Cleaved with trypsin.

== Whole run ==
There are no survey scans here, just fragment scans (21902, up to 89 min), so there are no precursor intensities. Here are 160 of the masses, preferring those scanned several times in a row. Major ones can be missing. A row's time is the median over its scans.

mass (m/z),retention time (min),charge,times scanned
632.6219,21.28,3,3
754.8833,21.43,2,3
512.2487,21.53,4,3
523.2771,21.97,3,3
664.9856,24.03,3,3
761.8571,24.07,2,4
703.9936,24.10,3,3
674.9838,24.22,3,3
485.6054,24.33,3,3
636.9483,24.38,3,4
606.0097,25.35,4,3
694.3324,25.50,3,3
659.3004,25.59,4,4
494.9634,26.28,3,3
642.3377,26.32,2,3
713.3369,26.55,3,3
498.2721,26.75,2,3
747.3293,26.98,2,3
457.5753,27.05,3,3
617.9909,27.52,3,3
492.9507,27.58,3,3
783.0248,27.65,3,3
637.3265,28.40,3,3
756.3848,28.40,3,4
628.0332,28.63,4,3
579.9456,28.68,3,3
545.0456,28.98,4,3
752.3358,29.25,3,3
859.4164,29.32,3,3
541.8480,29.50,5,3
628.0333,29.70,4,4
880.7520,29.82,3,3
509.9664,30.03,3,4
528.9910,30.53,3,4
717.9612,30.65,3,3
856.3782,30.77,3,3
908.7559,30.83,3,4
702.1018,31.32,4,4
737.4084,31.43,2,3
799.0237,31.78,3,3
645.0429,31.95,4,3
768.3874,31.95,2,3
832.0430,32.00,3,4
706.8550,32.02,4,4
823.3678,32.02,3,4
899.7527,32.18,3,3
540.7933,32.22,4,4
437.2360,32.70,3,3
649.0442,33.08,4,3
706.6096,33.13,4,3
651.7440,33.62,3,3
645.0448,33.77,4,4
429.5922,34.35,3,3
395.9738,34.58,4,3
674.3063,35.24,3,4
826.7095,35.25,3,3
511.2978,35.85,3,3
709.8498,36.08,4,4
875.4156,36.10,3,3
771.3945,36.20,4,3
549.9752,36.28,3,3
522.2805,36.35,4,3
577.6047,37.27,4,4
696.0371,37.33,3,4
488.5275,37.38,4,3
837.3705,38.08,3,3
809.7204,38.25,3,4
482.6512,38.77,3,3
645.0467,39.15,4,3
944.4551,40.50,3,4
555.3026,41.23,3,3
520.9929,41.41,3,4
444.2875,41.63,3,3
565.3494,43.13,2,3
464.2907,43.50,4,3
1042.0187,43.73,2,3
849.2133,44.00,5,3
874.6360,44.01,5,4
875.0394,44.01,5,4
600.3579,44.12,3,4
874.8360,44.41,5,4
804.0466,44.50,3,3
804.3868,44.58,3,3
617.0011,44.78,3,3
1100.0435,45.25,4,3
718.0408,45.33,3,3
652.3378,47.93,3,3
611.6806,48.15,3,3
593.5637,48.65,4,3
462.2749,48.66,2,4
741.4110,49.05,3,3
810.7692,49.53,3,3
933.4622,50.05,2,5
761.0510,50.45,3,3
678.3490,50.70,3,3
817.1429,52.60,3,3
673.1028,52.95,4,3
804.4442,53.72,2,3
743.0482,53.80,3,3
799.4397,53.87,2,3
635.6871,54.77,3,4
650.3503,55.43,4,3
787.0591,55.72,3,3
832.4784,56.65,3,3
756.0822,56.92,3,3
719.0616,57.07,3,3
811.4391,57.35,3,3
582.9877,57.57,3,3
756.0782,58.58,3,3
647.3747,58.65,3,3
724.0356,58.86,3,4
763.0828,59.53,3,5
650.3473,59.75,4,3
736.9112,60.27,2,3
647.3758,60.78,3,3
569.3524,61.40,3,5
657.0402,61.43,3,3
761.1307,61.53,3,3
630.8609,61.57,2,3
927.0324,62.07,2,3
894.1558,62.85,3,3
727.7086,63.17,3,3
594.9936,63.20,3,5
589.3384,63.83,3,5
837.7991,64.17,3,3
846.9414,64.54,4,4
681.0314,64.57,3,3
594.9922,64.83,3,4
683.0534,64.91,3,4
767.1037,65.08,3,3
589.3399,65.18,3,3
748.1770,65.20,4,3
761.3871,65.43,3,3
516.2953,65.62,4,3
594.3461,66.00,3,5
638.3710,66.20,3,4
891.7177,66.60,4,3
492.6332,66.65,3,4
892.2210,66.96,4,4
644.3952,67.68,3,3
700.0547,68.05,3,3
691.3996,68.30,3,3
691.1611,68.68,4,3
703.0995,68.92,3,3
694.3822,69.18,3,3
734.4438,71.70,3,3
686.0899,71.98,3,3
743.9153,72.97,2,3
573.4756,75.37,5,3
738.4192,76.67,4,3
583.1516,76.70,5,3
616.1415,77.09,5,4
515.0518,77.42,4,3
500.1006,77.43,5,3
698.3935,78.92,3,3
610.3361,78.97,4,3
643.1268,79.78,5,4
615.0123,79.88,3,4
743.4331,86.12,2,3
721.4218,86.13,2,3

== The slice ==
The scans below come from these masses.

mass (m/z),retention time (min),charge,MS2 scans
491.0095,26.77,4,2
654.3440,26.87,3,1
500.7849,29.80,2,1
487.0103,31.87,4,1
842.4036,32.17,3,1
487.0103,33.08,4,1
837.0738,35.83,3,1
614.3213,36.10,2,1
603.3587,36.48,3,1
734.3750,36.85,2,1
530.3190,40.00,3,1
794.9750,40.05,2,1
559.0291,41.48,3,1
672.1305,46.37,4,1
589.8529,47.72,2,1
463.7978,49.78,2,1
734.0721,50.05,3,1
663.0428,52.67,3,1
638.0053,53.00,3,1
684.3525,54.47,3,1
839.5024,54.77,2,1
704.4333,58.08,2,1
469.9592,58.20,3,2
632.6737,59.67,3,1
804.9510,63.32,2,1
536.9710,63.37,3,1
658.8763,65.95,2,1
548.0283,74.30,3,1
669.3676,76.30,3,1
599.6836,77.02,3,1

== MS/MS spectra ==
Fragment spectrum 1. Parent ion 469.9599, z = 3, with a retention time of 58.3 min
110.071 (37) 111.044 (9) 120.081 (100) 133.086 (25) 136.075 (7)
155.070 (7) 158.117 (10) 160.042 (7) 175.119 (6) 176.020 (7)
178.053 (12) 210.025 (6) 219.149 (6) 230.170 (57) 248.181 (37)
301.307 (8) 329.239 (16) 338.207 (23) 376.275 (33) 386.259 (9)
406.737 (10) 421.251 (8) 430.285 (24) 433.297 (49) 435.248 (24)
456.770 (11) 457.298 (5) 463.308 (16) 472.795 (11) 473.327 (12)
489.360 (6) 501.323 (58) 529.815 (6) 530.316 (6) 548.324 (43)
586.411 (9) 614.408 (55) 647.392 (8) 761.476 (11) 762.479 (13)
Possible sequences:
* (tmt)-VTALFVDGK(tmt), confident
Labelled peaks: 120.081 Imm-F; 230.170 tag ion; 329.239 b1; 376.275 y1; 430.285 b2; 433.297 y2; 473.327 a3; 501.323 b3; 530.316 y3-H2O; 548.324 y3; 586.411 a4; 614.408 b4; 647.392 y4; 761.476 b5

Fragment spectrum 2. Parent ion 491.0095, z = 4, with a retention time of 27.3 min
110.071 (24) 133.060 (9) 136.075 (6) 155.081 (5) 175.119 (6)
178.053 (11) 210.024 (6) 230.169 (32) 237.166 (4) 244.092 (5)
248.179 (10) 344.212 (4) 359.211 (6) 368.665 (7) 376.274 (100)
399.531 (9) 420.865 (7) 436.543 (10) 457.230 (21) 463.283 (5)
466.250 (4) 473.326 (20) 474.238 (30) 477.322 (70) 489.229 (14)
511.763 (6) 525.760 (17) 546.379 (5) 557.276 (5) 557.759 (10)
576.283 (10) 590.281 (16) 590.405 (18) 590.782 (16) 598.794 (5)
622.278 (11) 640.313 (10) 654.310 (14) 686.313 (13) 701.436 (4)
Possible sequences:
* (tmt)-EDM(ox)EARHEQLTK(tmt), confident
Labelled peaks: 110.071 Imm-H; 230.169 tag ion; 359.211 b1; 376.274 y1; 474.238 b2; 477.322 y2; 489.229 b6(2+); 557.276 b3-CH4SO; 557.759 b7(2+); 590.405 y3; 622.278 b8(2+); 686.313 b9(2+); 701.436 y4-NH3

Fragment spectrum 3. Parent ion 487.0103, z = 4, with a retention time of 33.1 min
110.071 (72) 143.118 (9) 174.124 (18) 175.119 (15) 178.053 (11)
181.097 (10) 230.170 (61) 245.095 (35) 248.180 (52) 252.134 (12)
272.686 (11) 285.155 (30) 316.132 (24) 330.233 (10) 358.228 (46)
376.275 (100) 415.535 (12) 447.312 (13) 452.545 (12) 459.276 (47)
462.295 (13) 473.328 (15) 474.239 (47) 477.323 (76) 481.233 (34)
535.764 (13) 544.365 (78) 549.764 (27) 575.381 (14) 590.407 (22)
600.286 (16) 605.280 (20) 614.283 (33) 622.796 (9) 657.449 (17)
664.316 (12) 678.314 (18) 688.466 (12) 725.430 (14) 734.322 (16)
Compared with scan 2, this peptide measures about 16.00 Da lighter. Shared peaks include scan 2's b2, y1, y2 and y3. Moved by the same mass, divided by the ion's charge: scan 2's b6(2+) to 481.233, b7(2+) to 549.764, b8(2+) to 614.283, b9(2+) to 678.314.
Possible sequences:
* (tmt)-EDMEARHEQLTK(tmt), confident
Labelled peaks: 110.071 Imm-H; 230.170 tag ion; 376.275 y1; 452.545 b9(3+); 474.239 b2; 477.323 y2; 481.233 b6(2+); 549.764 b7(2+); 590.407 y3; 605.280 b3; 614.283 b8(2+); 678.314 b9(2+); 734.322 b4

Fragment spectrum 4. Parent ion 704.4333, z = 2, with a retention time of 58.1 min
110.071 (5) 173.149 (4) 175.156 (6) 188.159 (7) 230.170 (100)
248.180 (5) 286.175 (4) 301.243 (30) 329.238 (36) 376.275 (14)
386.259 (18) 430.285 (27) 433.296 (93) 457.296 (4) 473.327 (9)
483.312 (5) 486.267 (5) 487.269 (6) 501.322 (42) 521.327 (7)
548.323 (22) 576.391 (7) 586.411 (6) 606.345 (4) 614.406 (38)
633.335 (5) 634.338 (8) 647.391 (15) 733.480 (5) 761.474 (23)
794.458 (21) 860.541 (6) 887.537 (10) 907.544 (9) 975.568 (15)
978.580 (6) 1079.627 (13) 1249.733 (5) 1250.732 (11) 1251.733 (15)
The same neutral mass as scan 1, at another charge and at about the same time. Recurring here: scan 1's b2, b3, b4, b5, y1, y2, y3 and y4.
Possible sequences:
* (tmt)-VTALFVDGK(tmt), confident
Labelled peaks: 230.170 tag ion; 286.175 internal TAL; 301.243 a1; 329.238 b1; 376.275 y1; 430.285 b2; 433.296 y2; 473.327 a3; 483.312 b3-H2O; 501.322 b3; 548.323 y3; 586.411 a4; 614.406 b4; 647.391 y4; 733.480 a5; 761.474 b5; 794.458 y5; 860.541 b6; 907.544 y6; 975.568 b7; 978.580 y7; 1079.627 y8

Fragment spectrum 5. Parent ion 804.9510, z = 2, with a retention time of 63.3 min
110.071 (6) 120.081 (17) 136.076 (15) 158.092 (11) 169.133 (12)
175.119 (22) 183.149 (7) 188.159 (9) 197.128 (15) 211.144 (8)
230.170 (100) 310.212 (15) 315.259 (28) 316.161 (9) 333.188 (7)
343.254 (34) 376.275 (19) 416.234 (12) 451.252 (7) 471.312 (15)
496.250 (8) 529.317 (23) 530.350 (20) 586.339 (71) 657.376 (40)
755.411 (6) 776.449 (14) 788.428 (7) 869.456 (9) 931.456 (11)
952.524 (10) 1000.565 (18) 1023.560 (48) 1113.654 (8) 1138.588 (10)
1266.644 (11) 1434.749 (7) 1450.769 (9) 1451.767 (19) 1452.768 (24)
Possible sequences:
* (tmt)-LQDAFPVLYTGR, confident
Labelled peaks: 120.081 Imm-F; 136.076 Imm-Y; 158.092 y1-NH3; 169.133 internal PV-CO; 175.119 y1; 197.128 internal PV; 230.170 tag ion; 310.212 internal PVL; 315.259 a1; 316.161 y3-NH3; 333.188 y3; 343.254 b1; 471.312 b2; 496.250 y4; 586.339 b3; 657.376 b4; 788.428 y7-NH3; 952.524 y8; 1000.565 b7; 1023.560 y9; 1113.654 b8; 1138.588 y10; 1266.644 y11

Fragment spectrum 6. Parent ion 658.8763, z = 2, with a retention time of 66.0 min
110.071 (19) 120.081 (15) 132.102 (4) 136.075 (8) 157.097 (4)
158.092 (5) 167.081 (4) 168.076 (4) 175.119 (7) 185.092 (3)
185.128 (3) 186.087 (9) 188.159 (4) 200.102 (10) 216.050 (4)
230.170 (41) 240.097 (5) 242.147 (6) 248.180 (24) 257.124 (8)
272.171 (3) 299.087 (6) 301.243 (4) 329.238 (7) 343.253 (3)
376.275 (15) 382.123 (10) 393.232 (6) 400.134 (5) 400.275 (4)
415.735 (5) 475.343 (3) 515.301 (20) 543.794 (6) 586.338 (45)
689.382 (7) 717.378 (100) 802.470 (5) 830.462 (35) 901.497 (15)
Possible sequences:
* (tmt)-VADAMLAQGVI, confident
Labelled peaks: 132.102 y1; 157.097 internal GV; 158.092 internal QG-CO; 185.128 internal LA; 186.087 internal QG; 200.102 internal AQ; 230.170 tag ion; 257.124 internal AQG; 301.243 a1; 329.238 b1; 400.275 b2; 515.301 b3; 586.338 b4; 689.382 a5; 717.378 b5; 802.470 a6; 830.462 b6; 901.497 b7

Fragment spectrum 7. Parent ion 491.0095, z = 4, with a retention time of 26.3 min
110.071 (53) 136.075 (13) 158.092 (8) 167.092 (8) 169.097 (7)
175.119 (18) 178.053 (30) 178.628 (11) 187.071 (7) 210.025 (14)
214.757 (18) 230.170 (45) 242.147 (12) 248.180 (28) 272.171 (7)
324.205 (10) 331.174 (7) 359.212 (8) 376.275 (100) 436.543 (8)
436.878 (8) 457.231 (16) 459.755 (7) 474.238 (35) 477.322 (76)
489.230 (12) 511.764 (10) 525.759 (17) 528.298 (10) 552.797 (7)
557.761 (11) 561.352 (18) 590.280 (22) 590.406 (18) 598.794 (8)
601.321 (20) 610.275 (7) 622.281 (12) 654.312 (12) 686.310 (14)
The same precursor as scan 2. Recurring here: scan 2's b2, b6(2+), b7(2+), b8(2+), b9(2+), y1, y2 and y3.
Possible sequences:
* (tmt)-EDM(ox)EARHEQLTK(tmt), confident
Labelled peaks: 110.071 Imm-H; 230.170 tag ion; 359.212 b1; 376.275 y1; 474.238 b2; 477.322 y2; 489.230 b6(2+); 557.761 b7(2+); 590.406 y3; 622.281 b8(2+); 686.310 b9(2+)

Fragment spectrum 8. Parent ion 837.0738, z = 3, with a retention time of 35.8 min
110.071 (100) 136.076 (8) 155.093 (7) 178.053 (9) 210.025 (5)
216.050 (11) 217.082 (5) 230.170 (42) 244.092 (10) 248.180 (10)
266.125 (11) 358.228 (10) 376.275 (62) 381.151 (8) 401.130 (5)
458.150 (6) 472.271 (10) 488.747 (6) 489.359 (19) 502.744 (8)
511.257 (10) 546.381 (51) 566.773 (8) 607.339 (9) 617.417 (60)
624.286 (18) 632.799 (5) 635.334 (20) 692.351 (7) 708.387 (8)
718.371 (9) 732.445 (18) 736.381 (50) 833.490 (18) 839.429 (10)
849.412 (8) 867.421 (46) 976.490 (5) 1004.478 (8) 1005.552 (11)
Possible sequences:
* (tmt)-QGGYTMHQDQEGDTDAGLK(tmt), confident
Labelled peaks: 110.071 Imm-H; 136.076 Imm-Y; 217.082 internal DT; 230.170 tag ion; 244.092 internal QD; 266.125 internal HQ; 358.228 b1; 376.275 y1; 381.151 internal HQD; 472.271 b3; 489.359 y2; 502.744 b7(2+); 546.381 y3; 566.773 b8(2+); 607.339 a4; 617.417 y4; 624.286 b9(2+); 635.334 b4; 708.387 a5; 718.371 b5-H2O; 732.445 y5; 736.381 b5; 833.490 y6; 839.429 a6; 849.412 b6-H2O; 867.421 b6; 976.490 a7; 1004.478 b7

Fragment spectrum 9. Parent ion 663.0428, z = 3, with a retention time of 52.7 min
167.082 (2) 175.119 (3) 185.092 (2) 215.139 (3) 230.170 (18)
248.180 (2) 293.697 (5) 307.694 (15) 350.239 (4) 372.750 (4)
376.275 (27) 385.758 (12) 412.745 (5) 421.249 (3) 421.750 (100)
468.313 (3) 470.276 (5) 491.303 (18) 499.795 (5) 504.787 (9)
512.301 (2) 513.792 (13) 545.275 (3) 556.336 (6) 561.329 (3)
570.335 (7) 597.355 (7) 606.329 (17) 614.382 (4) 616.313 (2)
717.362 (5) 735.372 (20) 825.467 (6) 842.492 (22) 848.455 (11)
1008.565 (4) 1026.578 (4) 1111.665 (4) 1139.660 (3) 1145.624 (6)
Possible sequences:
* (tmt)-RVEIDPSLLEDDK(tmt), confident
Labelled peaks: 167.082 internal PS-H2O; 185.092 internal PS; 230.170 tag ion; 307.694 b3(2+); 376.275 y1; 412.745 b5-H2O(2+); 421.750 b5(2+); 468.313 b2-NH3; 470.276 b6(2+); 491.303 y2; 504.787 b7-H2O(2+); 513.792 b7(2+); 561.329 b8-H2O(2+); 570.335 b8(2+); 597.355 b3-NH3; 606.329 y3; 614.382 b3; 717.362 y4-H2O; 735.372 y4; 825.467 b5-NH3; 842.492 b5; 848.455 y5; 1008.565 b7-H2O; 1026.578 b7; 1111.665 a8; 1139.660 b8; 1145.624 y8

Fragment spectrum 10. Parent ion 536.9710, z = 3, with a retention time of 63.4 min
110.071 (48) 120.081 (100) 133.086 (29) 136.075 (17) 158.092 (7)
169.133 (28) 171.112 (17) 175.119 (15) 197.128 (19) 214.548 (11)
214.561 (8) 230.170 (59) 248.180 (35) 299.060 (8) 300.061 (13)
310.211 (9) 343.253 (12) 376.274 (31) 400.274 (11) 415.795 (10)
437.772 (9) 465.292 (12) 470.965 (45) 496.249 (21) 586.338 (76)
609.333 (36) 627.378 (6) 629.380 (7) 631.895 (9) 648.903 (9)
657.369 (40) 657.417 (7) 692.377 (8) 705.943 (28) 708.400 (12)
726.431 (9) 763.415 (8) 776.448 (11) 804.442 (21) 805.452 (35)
Same neutral mass as scan 5, in a different charge state and at about the same time. The peaks in common include that scan's b1, b3, b4, y1 and y4.
Possible sequences:
* (tmt)-LQDAFPVLYTGR, confident
Labelled peaks: 120.081 Imm-F; 136.075 Imm-Y; 158.092 y1-NH3; 169.133 internal PV-CO; 175.119 y1; 197.128 internal PV; 230.170 tag ion; 310.211 internal PVL; 343.253 b1; 496.249 y4; 586.338 b3; 609.333 y5; 629.380 a4; 657.369 b4; 708.400 y6; 776.448 a5; 804.442 b5; 805.452 y7

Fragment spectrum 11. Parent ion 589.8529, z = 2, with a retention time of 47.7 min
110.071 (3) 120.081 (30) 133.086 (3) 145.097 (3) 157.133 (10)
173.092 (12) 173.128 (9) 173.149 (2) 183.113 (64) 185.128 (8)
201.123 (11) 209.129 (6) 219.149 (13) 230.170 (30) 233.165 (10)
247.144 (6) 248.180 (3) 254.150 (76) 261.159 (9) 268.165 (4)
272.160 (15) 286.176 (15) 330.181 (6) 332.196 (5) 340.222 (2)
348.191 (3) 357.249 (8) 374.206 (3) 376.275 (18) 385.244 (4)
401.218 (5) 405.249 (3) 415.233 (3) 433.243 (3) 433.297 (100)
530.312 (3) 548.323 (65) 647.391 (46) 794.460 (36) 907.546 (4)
Compared with scan 4, the neutral mass is about 229.16 Da lighter. Recurring here: scan 4's y1, y2, y3, y4, y5 and y6. Moved by the same mass: that scan's b2 to 201.123, b3 to 272.160, b4 to 385.244.
Possible sequences:
* VTALFVDGK(tmt), confident
Labelled peaks: 120.081 Imm-F; 145.097 internal TA-CO; 157.133 internal AL-CO; 173.092 internal TA; 173.128 a2; 183.113 b2-H2O; 185.128 internal AL; 201.123 b2; 219.149 internal FV-CO; 230.170 tag ion; 233.165 internal LF-CO; 247.144 internal FV; 254.150 b3-H2O; 261.159 internal LF; 268.165 internal TAL-H2O; 272.160 b3; 286.176 internal TAL; 332.196 internal ALF; 357.249 a4; 376.275 y1; 385.244 b4; 433.243 internal TALF; 433.297 y2; 530.312 y3-H2O; 548.323 y3; 647.391 y4; 794.460 y5; 907.546 y6

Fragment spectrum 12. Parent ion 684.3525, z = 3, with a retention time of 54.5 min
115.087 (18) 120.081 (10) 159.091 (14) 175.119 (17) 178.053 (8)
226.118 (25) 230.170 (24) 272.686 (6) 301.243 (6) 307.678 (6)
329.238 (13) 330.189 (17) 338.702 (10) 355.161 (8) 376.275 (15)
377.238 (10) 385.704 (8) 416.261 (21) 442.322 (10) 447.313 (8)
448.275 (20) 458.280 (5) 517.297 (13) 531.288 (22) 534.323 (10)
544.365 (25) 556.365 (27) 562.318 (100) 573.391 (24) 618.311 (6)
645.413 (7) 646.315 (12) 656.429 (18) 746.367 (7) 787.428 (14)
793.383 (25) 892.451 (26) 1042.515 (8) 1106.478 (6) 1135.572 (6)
Possible sequences:
* (tmt)-FANPQEGSVVFDDQIR, confident
Labelled peaks: 120.081 Imm-F; 175.119 y1; 226.118 internal PQ; 230.170 tag ion; 355.161 internal PQE; 377.238 b1; 416.261 y3; 448.275 b2; 531.288 y4; 534.323 a3; 562.318 b3; 646.315 y5; 787.428 b5; 793.383 y6; 892.451 y7; 1042.515 b8-H2O; 1135.572 y10

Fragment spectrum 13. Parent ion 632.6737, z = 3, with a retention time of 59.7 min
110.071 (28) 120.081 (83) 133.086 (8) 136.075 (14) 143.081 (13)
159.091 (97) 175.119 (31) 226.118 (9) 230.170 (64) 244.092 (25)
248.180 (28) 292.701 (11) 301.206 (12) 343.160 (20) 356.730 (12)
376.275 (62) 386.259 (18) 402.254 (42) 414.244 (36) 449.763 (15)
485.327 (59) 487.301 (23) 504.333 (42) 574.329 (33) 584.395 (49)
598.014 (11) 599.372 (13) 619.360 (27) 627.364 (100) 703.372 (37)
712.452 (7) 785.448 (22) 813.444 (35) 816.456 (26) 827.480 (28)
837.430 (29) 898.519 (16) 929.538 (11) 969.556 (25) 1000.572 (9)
Possible sequences:
* (tmt)-ATPQWFVSMDQK(tmt), confident
Labelled peaks: 120.081 Imm-F; 159.091 Imm-W; 226.118 internal PQ; 230.170 tag ion; 244.092 internal DQ; 301.206 b1; 376.275 y1; 402.254 b2; 504.333 y2; 599.372 a4; 619.360 y3; 627.364 b4; 785.448 a5; 813.444 b5; 837.430 y5
Likely interfering peptide: (tmt)-GVVVQDAALLESGAAIR [z=3] - 175.119 y1; 386.259 b2; 485.327 b3; 487.301 y5; 574.329 y6; 584.395 b4; 703.372 y7; 712.452 b5; 816.456 y8; 827.480 b6; 898.519 b7; 929.538 y9; 969.556 b8; 1000.572 y10

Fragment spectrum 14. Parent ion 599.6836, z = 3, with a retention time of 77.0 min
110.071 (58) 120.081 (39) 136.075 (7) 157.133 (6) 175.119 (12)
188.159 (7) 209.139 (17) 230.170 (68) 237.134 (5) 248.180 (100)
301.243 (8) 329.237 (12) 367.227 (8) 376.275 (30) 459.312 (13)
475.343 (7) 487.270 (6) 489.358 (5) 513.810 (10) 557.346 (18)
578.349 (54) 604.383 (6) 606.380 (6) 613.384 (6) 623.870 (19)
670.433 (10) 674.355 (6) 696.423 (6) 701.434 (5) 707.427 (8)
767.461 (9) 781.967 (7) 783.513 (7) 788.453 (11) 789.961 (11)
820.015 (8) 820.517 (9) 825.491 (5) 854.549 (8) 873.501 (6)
Possible sequences:
* (tmt)-VVREALETFM(ox)K(tmt), doubtful
* (tmt)-VVREAIETFM(ox)K(tmt), doubtful
Leucine and isoleucine cannot be told apart here.
Labelled peaks for the leading candidate: 120.081 Imm-F; 230.170 tag ion; 301.243 a1; 329.237 b1; 376.275 y1; 459.312 y2-CH4SO; 513.810 b7(2+); 578.349 p-CH4SO(3+); 606.380 y3-CH4SO; 696.423 b4-NH3; 707.427 y4-CH4SO; 767.461 b5-NH3

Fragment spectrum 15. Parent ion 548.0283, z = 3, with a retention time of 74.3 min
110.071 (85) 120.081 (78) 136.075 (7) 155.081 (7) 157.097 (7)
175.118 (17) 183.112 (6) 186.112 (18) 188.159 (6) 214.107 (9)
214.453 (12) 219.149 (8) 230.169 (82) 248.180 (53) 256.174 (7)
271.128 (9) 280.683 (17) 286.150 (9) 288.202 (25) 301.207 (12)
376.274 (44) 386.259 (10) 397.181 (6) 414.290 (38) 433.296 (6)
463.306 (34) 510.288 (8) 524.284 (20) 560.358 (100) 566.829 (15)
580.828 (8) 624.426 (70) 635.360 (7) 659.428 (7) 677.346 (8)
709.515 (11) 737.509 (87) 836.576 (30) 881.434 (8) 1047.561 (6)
Possible sequences:
* (tmt)-ALPLLVFVPSK(tmt), confident
Labelled peaks: 120.081 Imm-F; 230.169 tag ion; 280.683 y3(2+); 301.207 b1; 376.274 y1; 414.290 b2; 463.306 y2; 560.358 y3; 624.426 b4; 659.428 y4; 709.515 a5; 737.509 b5; 836.576 b6

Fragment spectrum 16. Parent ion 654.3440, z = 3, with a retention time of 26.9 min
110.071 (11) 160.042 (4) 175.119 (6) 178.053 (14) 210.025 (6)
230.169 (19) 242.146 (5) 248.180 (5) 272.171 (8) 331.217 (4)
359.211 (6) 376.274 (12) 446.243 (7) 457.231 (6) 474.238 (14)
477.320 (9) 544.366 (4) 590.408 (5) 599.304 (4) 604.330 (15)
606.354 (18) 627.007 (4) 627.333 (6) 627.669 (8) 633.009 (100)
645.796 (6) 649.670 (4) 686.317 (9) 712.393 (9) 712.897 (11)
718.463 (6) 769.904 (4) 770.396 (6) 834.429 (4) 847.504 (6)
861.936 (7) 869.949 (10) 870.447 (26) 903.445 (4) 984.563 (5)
The same neutral mass as scan 2, in a different charge state and at about the same time. Shared peaks include that scan's b1, b2, y1, y2 and y3.
Possible sequences:
* (tmt)-EDM(ox)EARHEQLTK(tmt), confident
Labelled peaks: 110.071 Imm-H; 230.169 tag ion; 331.217 a1; 359.211 b1; 376.274 y1; 446.243 a2; 474.238 b2; 477.320 y2; 590.408 y3; 606.354 y8(2+); 633.009 p-CH4SO(3+); 686.317 b4-CH4SO; 718.463 y4; 847.504 y5; 984.563 y6

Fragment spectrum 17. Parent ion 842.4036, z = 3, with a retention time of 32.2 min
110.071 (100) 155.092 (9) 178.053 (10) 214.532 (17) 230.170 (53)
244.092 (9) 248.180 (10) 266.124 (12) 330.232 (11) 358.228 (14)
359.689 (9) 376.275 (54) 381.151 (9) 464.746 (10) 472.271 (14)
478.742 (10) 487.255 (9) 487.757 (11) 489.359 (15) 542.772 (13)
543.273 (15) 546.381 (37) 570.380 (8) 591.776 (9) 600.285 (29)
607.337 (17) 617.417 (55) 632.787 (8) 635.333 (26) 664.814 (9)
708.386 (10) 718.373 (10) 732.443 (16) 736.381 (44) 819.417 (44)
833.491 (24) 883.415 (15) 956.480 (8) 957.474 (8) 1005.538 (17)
Compared with scan 8, the neutral mass is about 15.99 Da heavier. Recurring here: scan 8's b4, b5, y1, y2, y3, y4, y5 and y6. Shifted by that mass: that scan's b6 to 883.415.
Possible sequences:
* (tmt)-QGGYTM(ox)HQDQEGDTDAGLK(tmt), confident
Labelled peaks: 110.071 Imm-H; 230.170 tag ion; 244.092 internal QD; 266.124 internal HQ; 330.232 a1; 358.228 b1; 376.275 y1; 381.151 internal HQD; 472.271 b3; 489.359 y2; 546.381 y3; 607.337 a4; 617.417 y4; 635.333 b4; 708.386 a5; 718.373 b5-H2O; 732.443 y5; 736.381 b5; 819.417 b6-CH4SO; 833.491 y6; 883.415 b6; 956.480 b7-CH4SO; 1005.538 y8

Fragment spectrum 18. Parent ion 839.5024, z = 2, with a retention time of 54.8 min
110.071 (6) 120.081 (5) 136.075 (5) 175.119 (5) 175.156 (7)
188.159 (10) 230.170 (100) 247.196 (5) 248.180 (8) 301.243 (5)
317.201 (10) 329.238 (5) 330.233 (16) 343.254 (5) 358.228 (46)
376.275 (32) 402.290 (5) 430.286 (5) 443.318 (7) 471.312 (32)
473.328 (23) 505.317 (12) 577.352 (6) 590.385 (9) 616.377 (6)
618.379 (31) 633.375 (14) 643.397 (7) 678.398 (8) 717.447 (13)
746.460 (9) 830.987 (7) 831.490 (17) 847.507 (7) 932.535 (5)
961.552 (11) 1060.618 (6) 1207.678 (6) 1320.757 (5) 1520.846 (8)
Possible sequences:
* (tmt)-QLFVNTLQEK(tmt), confident
Labelled peaks: 120.081 Imm-F; 230.170 tag ion; 330.233 a1; 358.228 b1; 376.275 y1; 443.318 a2; 471.312 b2; 505.317 y2; 590.385 a3; 618.379 b3; 633.375 y3; 717.447 b4; 746.460 y4; 830.987 p-NH3(2+); 831.490 b5; 847.507 y5; 932.535 b6; 961.552 y6; 1060.618 y7; 1207.678 y8

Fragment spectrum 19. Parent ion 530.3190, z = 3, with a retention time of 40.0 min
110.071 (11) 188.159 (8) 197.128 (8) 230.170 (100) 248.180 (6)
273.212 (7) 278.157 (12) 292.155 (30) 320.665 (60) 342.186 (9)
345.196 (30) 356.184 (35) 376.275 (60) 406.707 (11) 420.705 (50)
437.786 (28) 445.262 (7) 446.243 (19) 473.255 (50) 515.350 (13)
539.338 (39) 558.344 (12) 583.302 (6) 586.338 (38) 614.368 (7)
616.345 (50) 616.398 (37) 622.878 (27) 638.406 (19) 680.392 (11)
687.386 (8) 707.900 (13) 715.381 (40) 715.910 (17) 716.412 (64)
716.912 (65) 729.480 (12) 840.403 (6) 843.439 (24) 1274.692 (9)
Possible sequences:
* (tmt)-DQLEQITRK(tmt), confident
Labelled peaks: 230.170 tag ion; 345.196 b1; 376.275 y1; 437.786 y5(2+); 445.262 a2; 473.255 b2; 515.350 y2-NH3; 558.344 a3; 586.338 b3; 614.368 y8-NH3(2+); 616.398 y3-NH3; 622.878 y8(2+); 687.386 a4; 715.381 b4; 729.480 y4-NH3; 843.439 b5

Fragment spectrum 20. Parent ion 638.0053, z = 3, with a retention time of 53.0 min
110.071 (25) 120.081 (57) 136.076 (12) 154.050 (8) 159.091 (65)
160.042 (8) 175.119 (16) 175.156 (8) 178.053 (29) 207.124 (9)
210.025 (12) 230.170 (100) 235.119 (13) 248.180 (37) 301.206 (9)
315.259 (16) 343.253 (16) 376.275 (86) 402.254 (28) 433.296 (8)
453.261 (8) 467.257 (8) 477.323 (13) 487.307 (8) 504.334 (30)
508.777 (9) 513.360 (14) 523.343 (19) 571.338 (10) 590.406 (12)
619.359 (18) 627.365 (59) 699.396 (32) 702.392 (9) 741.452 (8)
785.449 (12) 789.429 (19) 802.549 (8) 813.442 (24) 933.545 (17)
Compared with scan 13, this peptide measures about 15.99 Da heavier. The peaks in common include that scan's b1, b2, b4, b5, y1, y2 and y3.
Possible sequences:
* (tmt)-ATPQWFVSM(ox)DQK(tmt), confident
Labelled peaks: 120.081 Imm-F; 159.091 Imm-W; 230.170 tag ion; 301.206 b1; 376.275 y1; 402.254 b2; 487.307 y2-NH3; 504.334 y2; 619.359 y3; 627.365 b4; 702.392 y4-CH4SO; 785.449 a5; 789.429 y5-CH4SO; 813.442 b5

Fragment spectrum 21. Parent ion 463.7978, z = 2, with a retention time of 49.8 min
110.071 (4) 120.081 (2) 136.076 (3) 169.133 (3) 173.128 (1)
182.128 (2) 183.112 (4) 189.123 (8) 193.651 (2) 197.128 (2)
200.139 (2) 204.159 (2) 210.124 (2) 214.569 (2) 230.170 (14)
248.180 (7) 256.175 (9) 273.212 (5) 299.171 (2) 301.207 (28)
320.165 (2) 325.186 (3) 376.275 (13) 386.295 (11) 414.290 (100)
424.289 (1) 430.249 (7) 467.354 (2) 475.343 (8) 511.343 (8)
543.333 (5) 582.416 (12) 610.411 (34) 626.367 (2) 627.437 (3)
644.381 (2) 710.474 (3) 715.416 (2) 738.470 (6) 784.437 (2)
Possible sequences:
* (tmt)-AIPVQVA, fairly confident
Labelled peaks: 169.133 internal PV-CO; 189.123 y2; 197.128 internal PV; 230.170 tag ion; 273.212 a1; 299.171 y3-H2O; 301.207 b1; 325.186 internal PVQ; 386.295 a2; 414.290 b2; 511.343 b3; 582.416 a4; 610.411 b4; 710.474 a5; 738.470 b5

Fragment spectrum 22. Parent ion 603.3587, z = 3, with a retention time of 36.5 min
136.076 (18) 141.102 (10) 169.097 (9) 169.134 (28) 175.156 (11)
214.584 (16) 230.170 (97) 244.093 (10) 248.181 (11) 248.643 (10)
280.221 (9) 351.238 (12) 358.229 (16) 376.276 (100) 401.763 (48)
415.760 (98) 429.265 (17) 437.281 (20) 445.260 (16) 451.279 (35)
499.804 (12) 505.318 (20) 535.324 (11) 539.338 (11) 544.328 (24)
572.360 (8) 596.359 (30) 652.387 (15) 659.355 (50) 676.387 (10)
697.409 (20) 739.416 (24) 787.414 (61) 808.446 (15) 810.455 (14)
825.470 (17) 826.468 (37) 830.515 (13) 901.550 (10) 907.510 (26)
Possible sequences:
* (tmt)-K(tmt)NEAPASFEK(tmt), fairly confident
Labelled peaks: 230.170 tag ion; 351.238 b2(2+); 376.276 y1; 415.760 b3(2+); 451.279 b4(2+); 499.804 b5(2+); 505.318 y2; 535.324 b6(2+); 652.387 y3; 739.416 y4; 810.455 y5; 830.515 b3; 901.550 b4; 907.510 y6

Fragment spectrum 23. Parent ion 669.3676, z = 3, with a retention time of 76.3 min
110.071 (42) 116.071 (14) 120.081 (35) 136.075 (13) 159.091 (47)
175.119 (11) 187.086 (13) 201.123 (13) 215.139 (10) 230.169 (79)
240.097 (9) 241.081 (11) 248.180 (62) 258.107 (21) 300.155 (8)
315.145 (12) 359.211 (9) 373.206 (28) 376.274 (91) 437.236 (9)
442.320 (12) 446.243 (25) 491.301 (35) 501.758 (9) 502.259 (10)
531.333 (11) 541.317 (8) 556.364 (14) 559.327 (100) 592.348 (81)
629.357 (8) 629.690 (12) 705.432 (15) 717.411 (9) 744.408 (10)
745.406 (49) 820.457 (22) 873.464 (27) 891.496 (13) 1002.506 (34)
Possible sequences:
* (tmt)-ESLWQELADITDK(tmt), confident
Labelled peaks: 159.091 Imm-W; 201.123 internal SL; 215.139 internal IT; 230.169 tag ion; 240.097 internal QE-H2O; 258.107 internal QE; 300.155 internal LAD; 315.145 internal WQ; 359.211 b1; 376.274 y1; 446.243 b2; 491.301 y2; 531.333 a3; 541.317 b3-H2O; 559.327 b3; 592.348 y3; 705.432 y4; 717.411 a4; 745.406 b4; 820.457 y5; 873.464 b5; 891.496 y6; 1002.506 b6

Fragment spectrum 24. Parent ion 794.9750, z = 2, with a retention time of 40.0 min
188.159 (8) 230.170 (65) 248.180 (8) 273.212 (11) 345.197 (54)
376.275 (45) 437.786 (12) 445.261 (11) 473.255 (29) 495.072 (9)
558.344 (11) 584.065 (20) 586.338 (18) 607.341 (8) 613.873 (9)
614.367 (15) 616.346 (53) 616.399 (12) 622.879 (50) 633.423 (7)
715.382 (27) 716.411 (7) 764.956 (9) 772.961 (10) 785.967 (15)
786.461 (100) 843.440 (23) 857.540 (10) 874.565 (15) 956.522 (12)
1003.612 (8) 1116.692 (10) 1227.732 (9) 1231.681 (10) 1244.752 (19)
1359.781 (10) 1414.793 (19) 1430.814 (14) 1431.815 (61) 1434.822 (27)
Same neutral mass as scan 19, at another charge and at about the same time. The peaks in common include scan 19's b1, b2, b3, b4, b5, y1, y5(2+) and y8(2+).
Possible sequences:
* (tmt)-DQLEQITRK(tmt), confident
Labelled peaks: 230.170 tag ion; 345.197 b1; 376.275 y1; 437.786 y5(2+); 445.261 a2; 473.255 b2; 558.344 a3; 586.338 b3; 607.341 b8(2+); 613.873 y8-H2O(2+); 614.367 y8-NH3(2+); 616.399 y3-NH3; 622.879 y8(2+); 633.423 y3; 715.382 b4; 785.967 p-H2O(2+); 786.461 p-NH3(2+); 843.440 b5; 857.540 y5-NH3; 874.565 y5; 956.522 b6; 1003.612 y6; 1116.692 y7; 1227.732 y8-NH3; 1244.752 y8

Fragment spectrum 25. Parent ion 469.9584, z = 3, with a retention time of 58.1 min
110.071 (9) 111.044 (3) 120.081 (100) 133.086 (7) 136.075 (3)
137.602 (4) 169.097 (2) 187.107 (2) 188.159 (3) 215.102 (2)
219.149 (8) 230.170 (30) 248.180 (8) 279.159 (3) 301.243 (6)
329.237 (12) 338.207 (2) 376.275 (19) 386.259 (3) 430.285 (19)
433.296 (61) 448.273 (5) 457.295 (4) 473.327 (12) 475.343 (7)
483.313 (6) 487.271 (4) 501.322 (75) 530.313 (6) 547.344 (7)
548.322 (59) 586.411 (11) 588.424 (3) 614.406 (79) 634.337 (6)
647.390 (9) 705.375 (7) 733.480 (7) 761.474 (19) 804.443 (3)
The same neutral mass as scan 4, in a different charge state and at about the same time. Shared peaks include scan 4's b2, b3, b4, b5, y1, y2, y3 and y4.
Possible sequences:
* (tmt)-VTALFVDGK(tmt), confident
Labelled peaks: 120.081 Imm-F; 187.107 internal VD-CO; 215.102 internal VD; 230.170 tag ion; 301.243 a1; 329.237 b1; 376.275 y1; 430.285 b2; 433.296 y2; 473.327 a3; 483.313 b3-H2O; 501.322 b3; 530.313 y3-H2O; 548.322 y3; 586.411 a4; 614.406 b4; 647.390 y4; 733.480 a5; 761.474 b5

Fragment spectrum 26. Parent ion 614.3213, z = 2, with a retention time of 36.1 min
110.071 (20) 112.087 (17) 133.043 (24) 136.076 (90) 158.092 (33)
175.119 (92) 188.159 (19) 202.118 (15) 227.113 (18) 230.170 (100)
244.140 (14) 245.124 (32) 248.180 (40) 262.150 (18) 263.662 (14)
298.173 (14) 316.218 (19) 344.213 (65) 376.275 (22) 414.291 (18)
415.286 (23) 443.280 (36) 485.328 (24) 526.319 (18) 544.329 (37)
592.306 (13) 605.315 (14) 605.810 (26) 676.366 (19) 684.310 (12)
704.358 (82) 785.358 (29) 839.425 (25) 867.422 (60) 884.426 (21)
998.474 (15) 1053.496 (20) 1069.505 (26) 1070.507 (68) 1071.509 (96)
Possible sequences:
* (tmt)-NVTC(cam)YVSR, confident
Labelled peaks: 112.087 Imm-R-NH3; 133.043 Imm-C(cam); 136.076 Imm-Y; 158.092 y1-NH3; 175.119 y1; 230.170 tag ion; 244.140 y2-H2O; 245.124 y2-NH3; 262.150 y2; 316.218 a1; 344.213 b1; 415.286 a2; 443.280 b2; 526.319 b3-H2O; 544.329 b3; 605.315 p-H2O(2+); 605.810 p-NH3(2+); 676.366 a4; 684.310 y5; 704.358 b4; 785.358 y6; 839.425 a5; 867.422 b5; 884.426 y7

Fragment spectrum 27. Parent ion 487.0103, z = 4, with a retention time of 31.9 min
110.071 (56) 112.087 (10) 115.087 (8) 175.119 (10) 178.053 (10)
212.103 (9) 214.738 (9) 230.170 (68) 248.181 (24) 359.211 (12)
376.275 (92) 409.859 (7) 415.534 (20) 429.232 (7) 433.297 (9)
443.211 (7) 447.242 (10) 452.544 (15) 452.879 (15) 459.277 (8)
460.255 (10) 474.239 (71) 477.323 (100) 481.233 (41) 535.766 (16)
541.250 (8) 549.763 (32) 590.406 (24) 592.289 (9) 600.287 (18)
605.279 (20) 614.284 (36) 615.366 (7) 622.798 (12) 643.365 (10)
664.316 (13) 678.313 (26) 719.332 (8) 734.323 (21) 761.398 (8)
Same precursor as scan 3. Recurring here: scan 3's b6(2+), b7(2+), b8(2+), b9(2+), b9(3+), y1, y2 and y3.
Possible sequences:
* (tmt)-EDMEARHEQLTK(tmt), confident
Labelled peaks: 110.071 Imm-H; 112.087 Imm-R-NH3; 230.170 tag ion; 359.211 b1; 376.275 y1; 409.859 b8(3+); 452.544 b9(3+); 452.879 b9(3+) M+1; 474.239 b2; 477.323 y2; 481.233 b6(2+); 541.250 b7-NH3(2+); 549.763 b7(2+); 590.406 y3; 605.279 b3; 614.284 b8(2+); 678.313 b9(2+); 734.323 b4

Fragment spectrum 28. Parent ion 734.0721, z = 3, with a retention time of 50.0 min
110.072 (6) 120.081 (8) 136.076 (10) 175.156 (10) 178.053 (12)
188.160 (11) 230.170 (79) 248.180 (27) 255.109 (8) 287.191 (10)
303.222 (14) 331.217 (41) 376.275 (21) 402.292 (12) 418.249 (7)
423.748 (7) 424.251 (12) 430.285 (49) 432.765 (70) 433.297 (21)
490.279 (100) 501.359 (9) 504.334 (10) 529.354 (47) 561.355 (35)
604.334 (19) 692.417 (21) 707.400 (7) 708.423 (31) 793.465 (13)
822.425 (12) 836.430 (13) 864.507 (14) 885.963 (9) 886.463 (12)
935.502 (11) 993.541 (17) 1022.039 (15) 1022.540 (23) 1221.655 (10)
Possible sequences:
* (tmt)-TVVYTAEIDDRFGAGK(tmt), confident
Labelled peaks: 120.081 Imm-F; 136.076 Imm-Y; 230.170 tag ion; 303.222 a1; 331.217 b1; 376.275 y1; 402.292 a2; 424.251 y6-NH3(2+); 430.285 b2; 432.765 y6(2+); 433.297 y2; 490.279 y7(2+); 501.359 a3; 504.334 y3; 529.354 b3; 561.355 y4; 604.334 y9(2+); 692.417 b4; 708.423 y5; 793.465 b5; 836.430 y13(2+); 864.507 b6; 885.963 y14(2+); 886.463 y14(2+) M+1; 935.502 y15(2+); 993.541 b7; 1221.655 b9

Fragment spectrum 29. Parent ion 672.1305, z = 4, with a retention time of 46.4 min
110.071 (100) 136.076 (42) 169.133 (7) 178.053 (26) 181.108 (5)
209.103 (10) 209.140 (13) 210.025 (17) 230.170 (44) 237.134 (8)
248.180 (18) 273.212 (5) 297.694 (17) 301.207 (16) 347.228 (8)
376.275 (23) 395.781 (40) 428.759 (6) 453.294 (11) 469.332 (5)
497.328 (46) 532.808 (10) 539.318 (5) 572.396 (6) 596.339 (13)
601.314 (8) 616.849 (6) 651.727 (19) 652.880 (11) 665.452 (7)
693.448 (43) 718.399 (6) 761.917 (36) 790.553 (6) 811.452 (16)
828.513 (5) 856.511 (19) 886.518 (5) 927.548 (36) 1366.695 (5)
Possible sequences:
* (tmt)-APVPVYAHVSMINGDDGK(tmt)K(tmt), confident
Labelled peaks: 110.071 Imm-H; 136.076 Imm-Y; 181.108 internal AH-CO; 209.103 internal AH; 209.140 internal HV-CO; 230.170 tag ion; 237.134 internal HV; 273.212 a1; 301.207 b1; 376.275 y1; 395.781 y3(2+); 453.294 y4(2+); 469.332 a3; 497.328 b3; 532.808 b8(2+); 539.318 y6(2+); 596.339 y7(2+); 616.849 b10-H2O(2+); 652.880 y8(2+); 665.452 a5; 693.448 b5; 718.399 y9(2+); 761.917 y10(2+); 790.553 y3; 811.452 y11(2+); 828.513 a6; 856.511 b6; 927.548 b7

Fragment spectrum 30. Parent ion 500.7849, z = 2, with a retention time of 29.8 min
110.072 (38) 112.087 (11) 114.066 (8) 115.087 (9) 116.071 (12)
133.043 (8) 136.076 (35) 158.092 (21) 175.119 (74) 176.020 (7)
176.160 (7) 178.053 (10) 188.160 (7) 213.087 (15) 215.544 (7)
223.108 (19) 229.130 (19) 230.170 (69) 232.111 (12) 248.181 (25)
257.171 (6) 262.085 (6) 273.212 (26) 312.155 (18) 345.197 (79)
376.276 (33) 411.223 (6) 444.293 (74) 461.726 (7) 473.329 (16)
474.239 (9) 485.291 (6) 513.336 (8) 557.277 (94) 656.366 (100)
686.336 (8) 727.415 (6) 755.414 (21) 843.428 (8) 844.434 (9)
Possible sequences: unknown

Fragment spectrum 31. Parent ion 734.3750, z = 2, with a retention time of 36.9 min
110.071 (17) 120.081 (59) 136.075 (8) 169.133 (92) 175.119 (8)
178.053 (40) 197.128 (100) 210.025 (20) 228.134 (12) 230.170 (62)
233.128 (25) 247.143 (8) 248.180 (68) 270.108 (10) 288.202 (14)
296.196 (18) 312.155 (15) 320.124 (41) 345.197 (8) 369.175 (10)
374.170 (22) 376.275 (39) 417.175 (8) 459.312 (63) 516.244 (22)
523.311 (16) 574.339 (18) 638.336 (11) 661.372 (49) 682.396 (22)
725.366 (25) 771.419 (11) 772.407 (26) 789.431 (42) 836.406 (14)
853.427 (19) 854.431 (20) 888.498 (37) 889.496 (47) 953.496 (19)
Possible sequences:
* FGDPVVQSDM(ox)K(tmt), fairly confident
Labelled peaks: 120.081 Imm-F; 230.170 tag ion; 270.108 internal GDP; 296.196 internal PVV; 312.155 internal DPV; 320.124 b3; 369.175 internal GDPV; 376.275 y1; 417.175 b4; 459.312 y2-CH4SO; 516.244 b5; 523.311 y2; 574.339 y3-CH4SO; 638.336 y3; 661.372 y4-CH4SO; 725.366 y4; 789.431 y5-CH4SO; 836.406 y5-NH3; 853.427 y5; 854.431 y5 M+1; 888.498 y6-CH4SO

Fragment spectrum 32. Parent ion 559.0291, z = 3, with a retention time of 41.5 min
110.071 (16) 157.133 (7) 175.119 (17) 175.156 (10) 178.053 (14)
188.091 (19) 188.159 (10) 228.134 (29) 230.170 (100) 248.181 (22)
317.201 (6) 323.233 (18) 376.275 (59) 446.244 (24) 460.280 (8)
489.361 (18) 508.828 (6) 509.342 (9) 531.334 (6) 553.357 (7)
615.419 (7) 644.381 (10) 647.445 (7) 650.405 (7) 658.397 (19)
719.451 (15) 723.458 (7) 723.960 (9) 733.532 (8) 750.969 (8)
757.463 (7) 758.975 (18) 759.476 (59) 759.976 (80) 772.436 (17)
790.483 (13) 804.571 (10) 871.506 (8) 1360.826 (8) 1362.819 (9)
Possible sequences:
* (tmt)-SELVNVAK(tmt)K(tmt), confident
Labelled peaks: 230.170 tag ion; 317.201 b1; 376.275 y1; 446.244 b2; 509.342 y5(2+); 531.334 a3; 553.357 p-NH3(3+); 615.419 y7(2+); 650.405 b8(2+); 658.397 b4; 733.532 y2; 772.436 b5; 804.571 y3; 871.506 b6

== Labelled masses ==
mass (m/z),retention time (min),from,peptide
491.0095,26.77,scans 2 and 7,(tmt)-EDM(ox)EARHEQLTK(tmt)
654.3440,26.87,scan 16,(tmt)-EDM(ox)EARHEQLTK(tmt)
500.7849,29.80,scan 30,unknown
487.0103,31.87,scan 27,(tmt)-EDMEARHEQLTK(tmt)
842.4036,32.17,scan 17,(tmt)-QGGYTM(ox)HQDQEGDTDAGLK(tmt)
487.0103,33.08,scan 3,(tmt)-EDMEARHEQLTK(tmt)
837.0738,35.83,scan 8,(tmt)-QGGYTMHQDQEGDTDAGLK(tmt)
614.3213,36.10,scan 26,(tmt)-NVTC(cam)YVSR
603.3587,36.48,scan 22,(tmt)-K(tmt)NEAPASFEK(tmt)
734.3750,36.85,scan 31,FGDPVVQSDM(ox)K(tmt)
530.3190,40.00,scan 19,(tmt)-DQLEQITRK(tmt)
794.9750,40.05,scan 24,(tmt)-DQLEQITRK(tmt)
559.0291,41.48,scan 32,(tmt)-SELVNVAK(tmt)K(tmt)
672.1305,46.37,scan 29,(tmt)-APVPVYAHVSMINGDDGK(tmt)K(tmt)
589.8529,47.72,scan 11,VTALFVDGK(tmt)
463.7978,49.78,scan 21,(tmt)-AIPVQVA
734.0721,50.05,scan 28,(tmt)-TVVYTAEIDDRFGAGK(tmt)
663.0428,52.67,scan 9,(tmt)-RVEIDPSLLEDDK(tmt)
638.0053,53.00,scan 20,(tmt)-ATPQWFVSM(ox)DQK(tmt)
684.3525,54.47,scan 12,(tmt)-FANPQEGSVVFDDQIR
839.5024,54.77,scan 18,(tmt)-QLFVNTLQEK(tmt)
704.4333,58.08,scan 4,(tmt)-VTALFVDGK(tmt)
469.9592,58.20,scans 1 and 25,(tmt)-VTALFVDGK(tmt)
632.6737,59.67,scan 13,(tmt)-ATPQWFVSMDQK(tmt)
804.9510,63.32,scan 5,(tmt)-LQDAFPVLYTGR
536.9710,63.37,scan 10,(tmt)-LQDAFPVLYTGR
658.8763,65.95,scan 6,(tmt)-VADAMLAQGVI
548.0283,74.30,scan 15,(tmt)-ALPLLVFVPSK(tmt)
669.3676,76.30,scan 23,(tmt)-ESLWQELADITDK(tmt)
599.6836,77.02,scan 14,(tmt)-VVREALETFM(ox)K(tmt) (only a guess)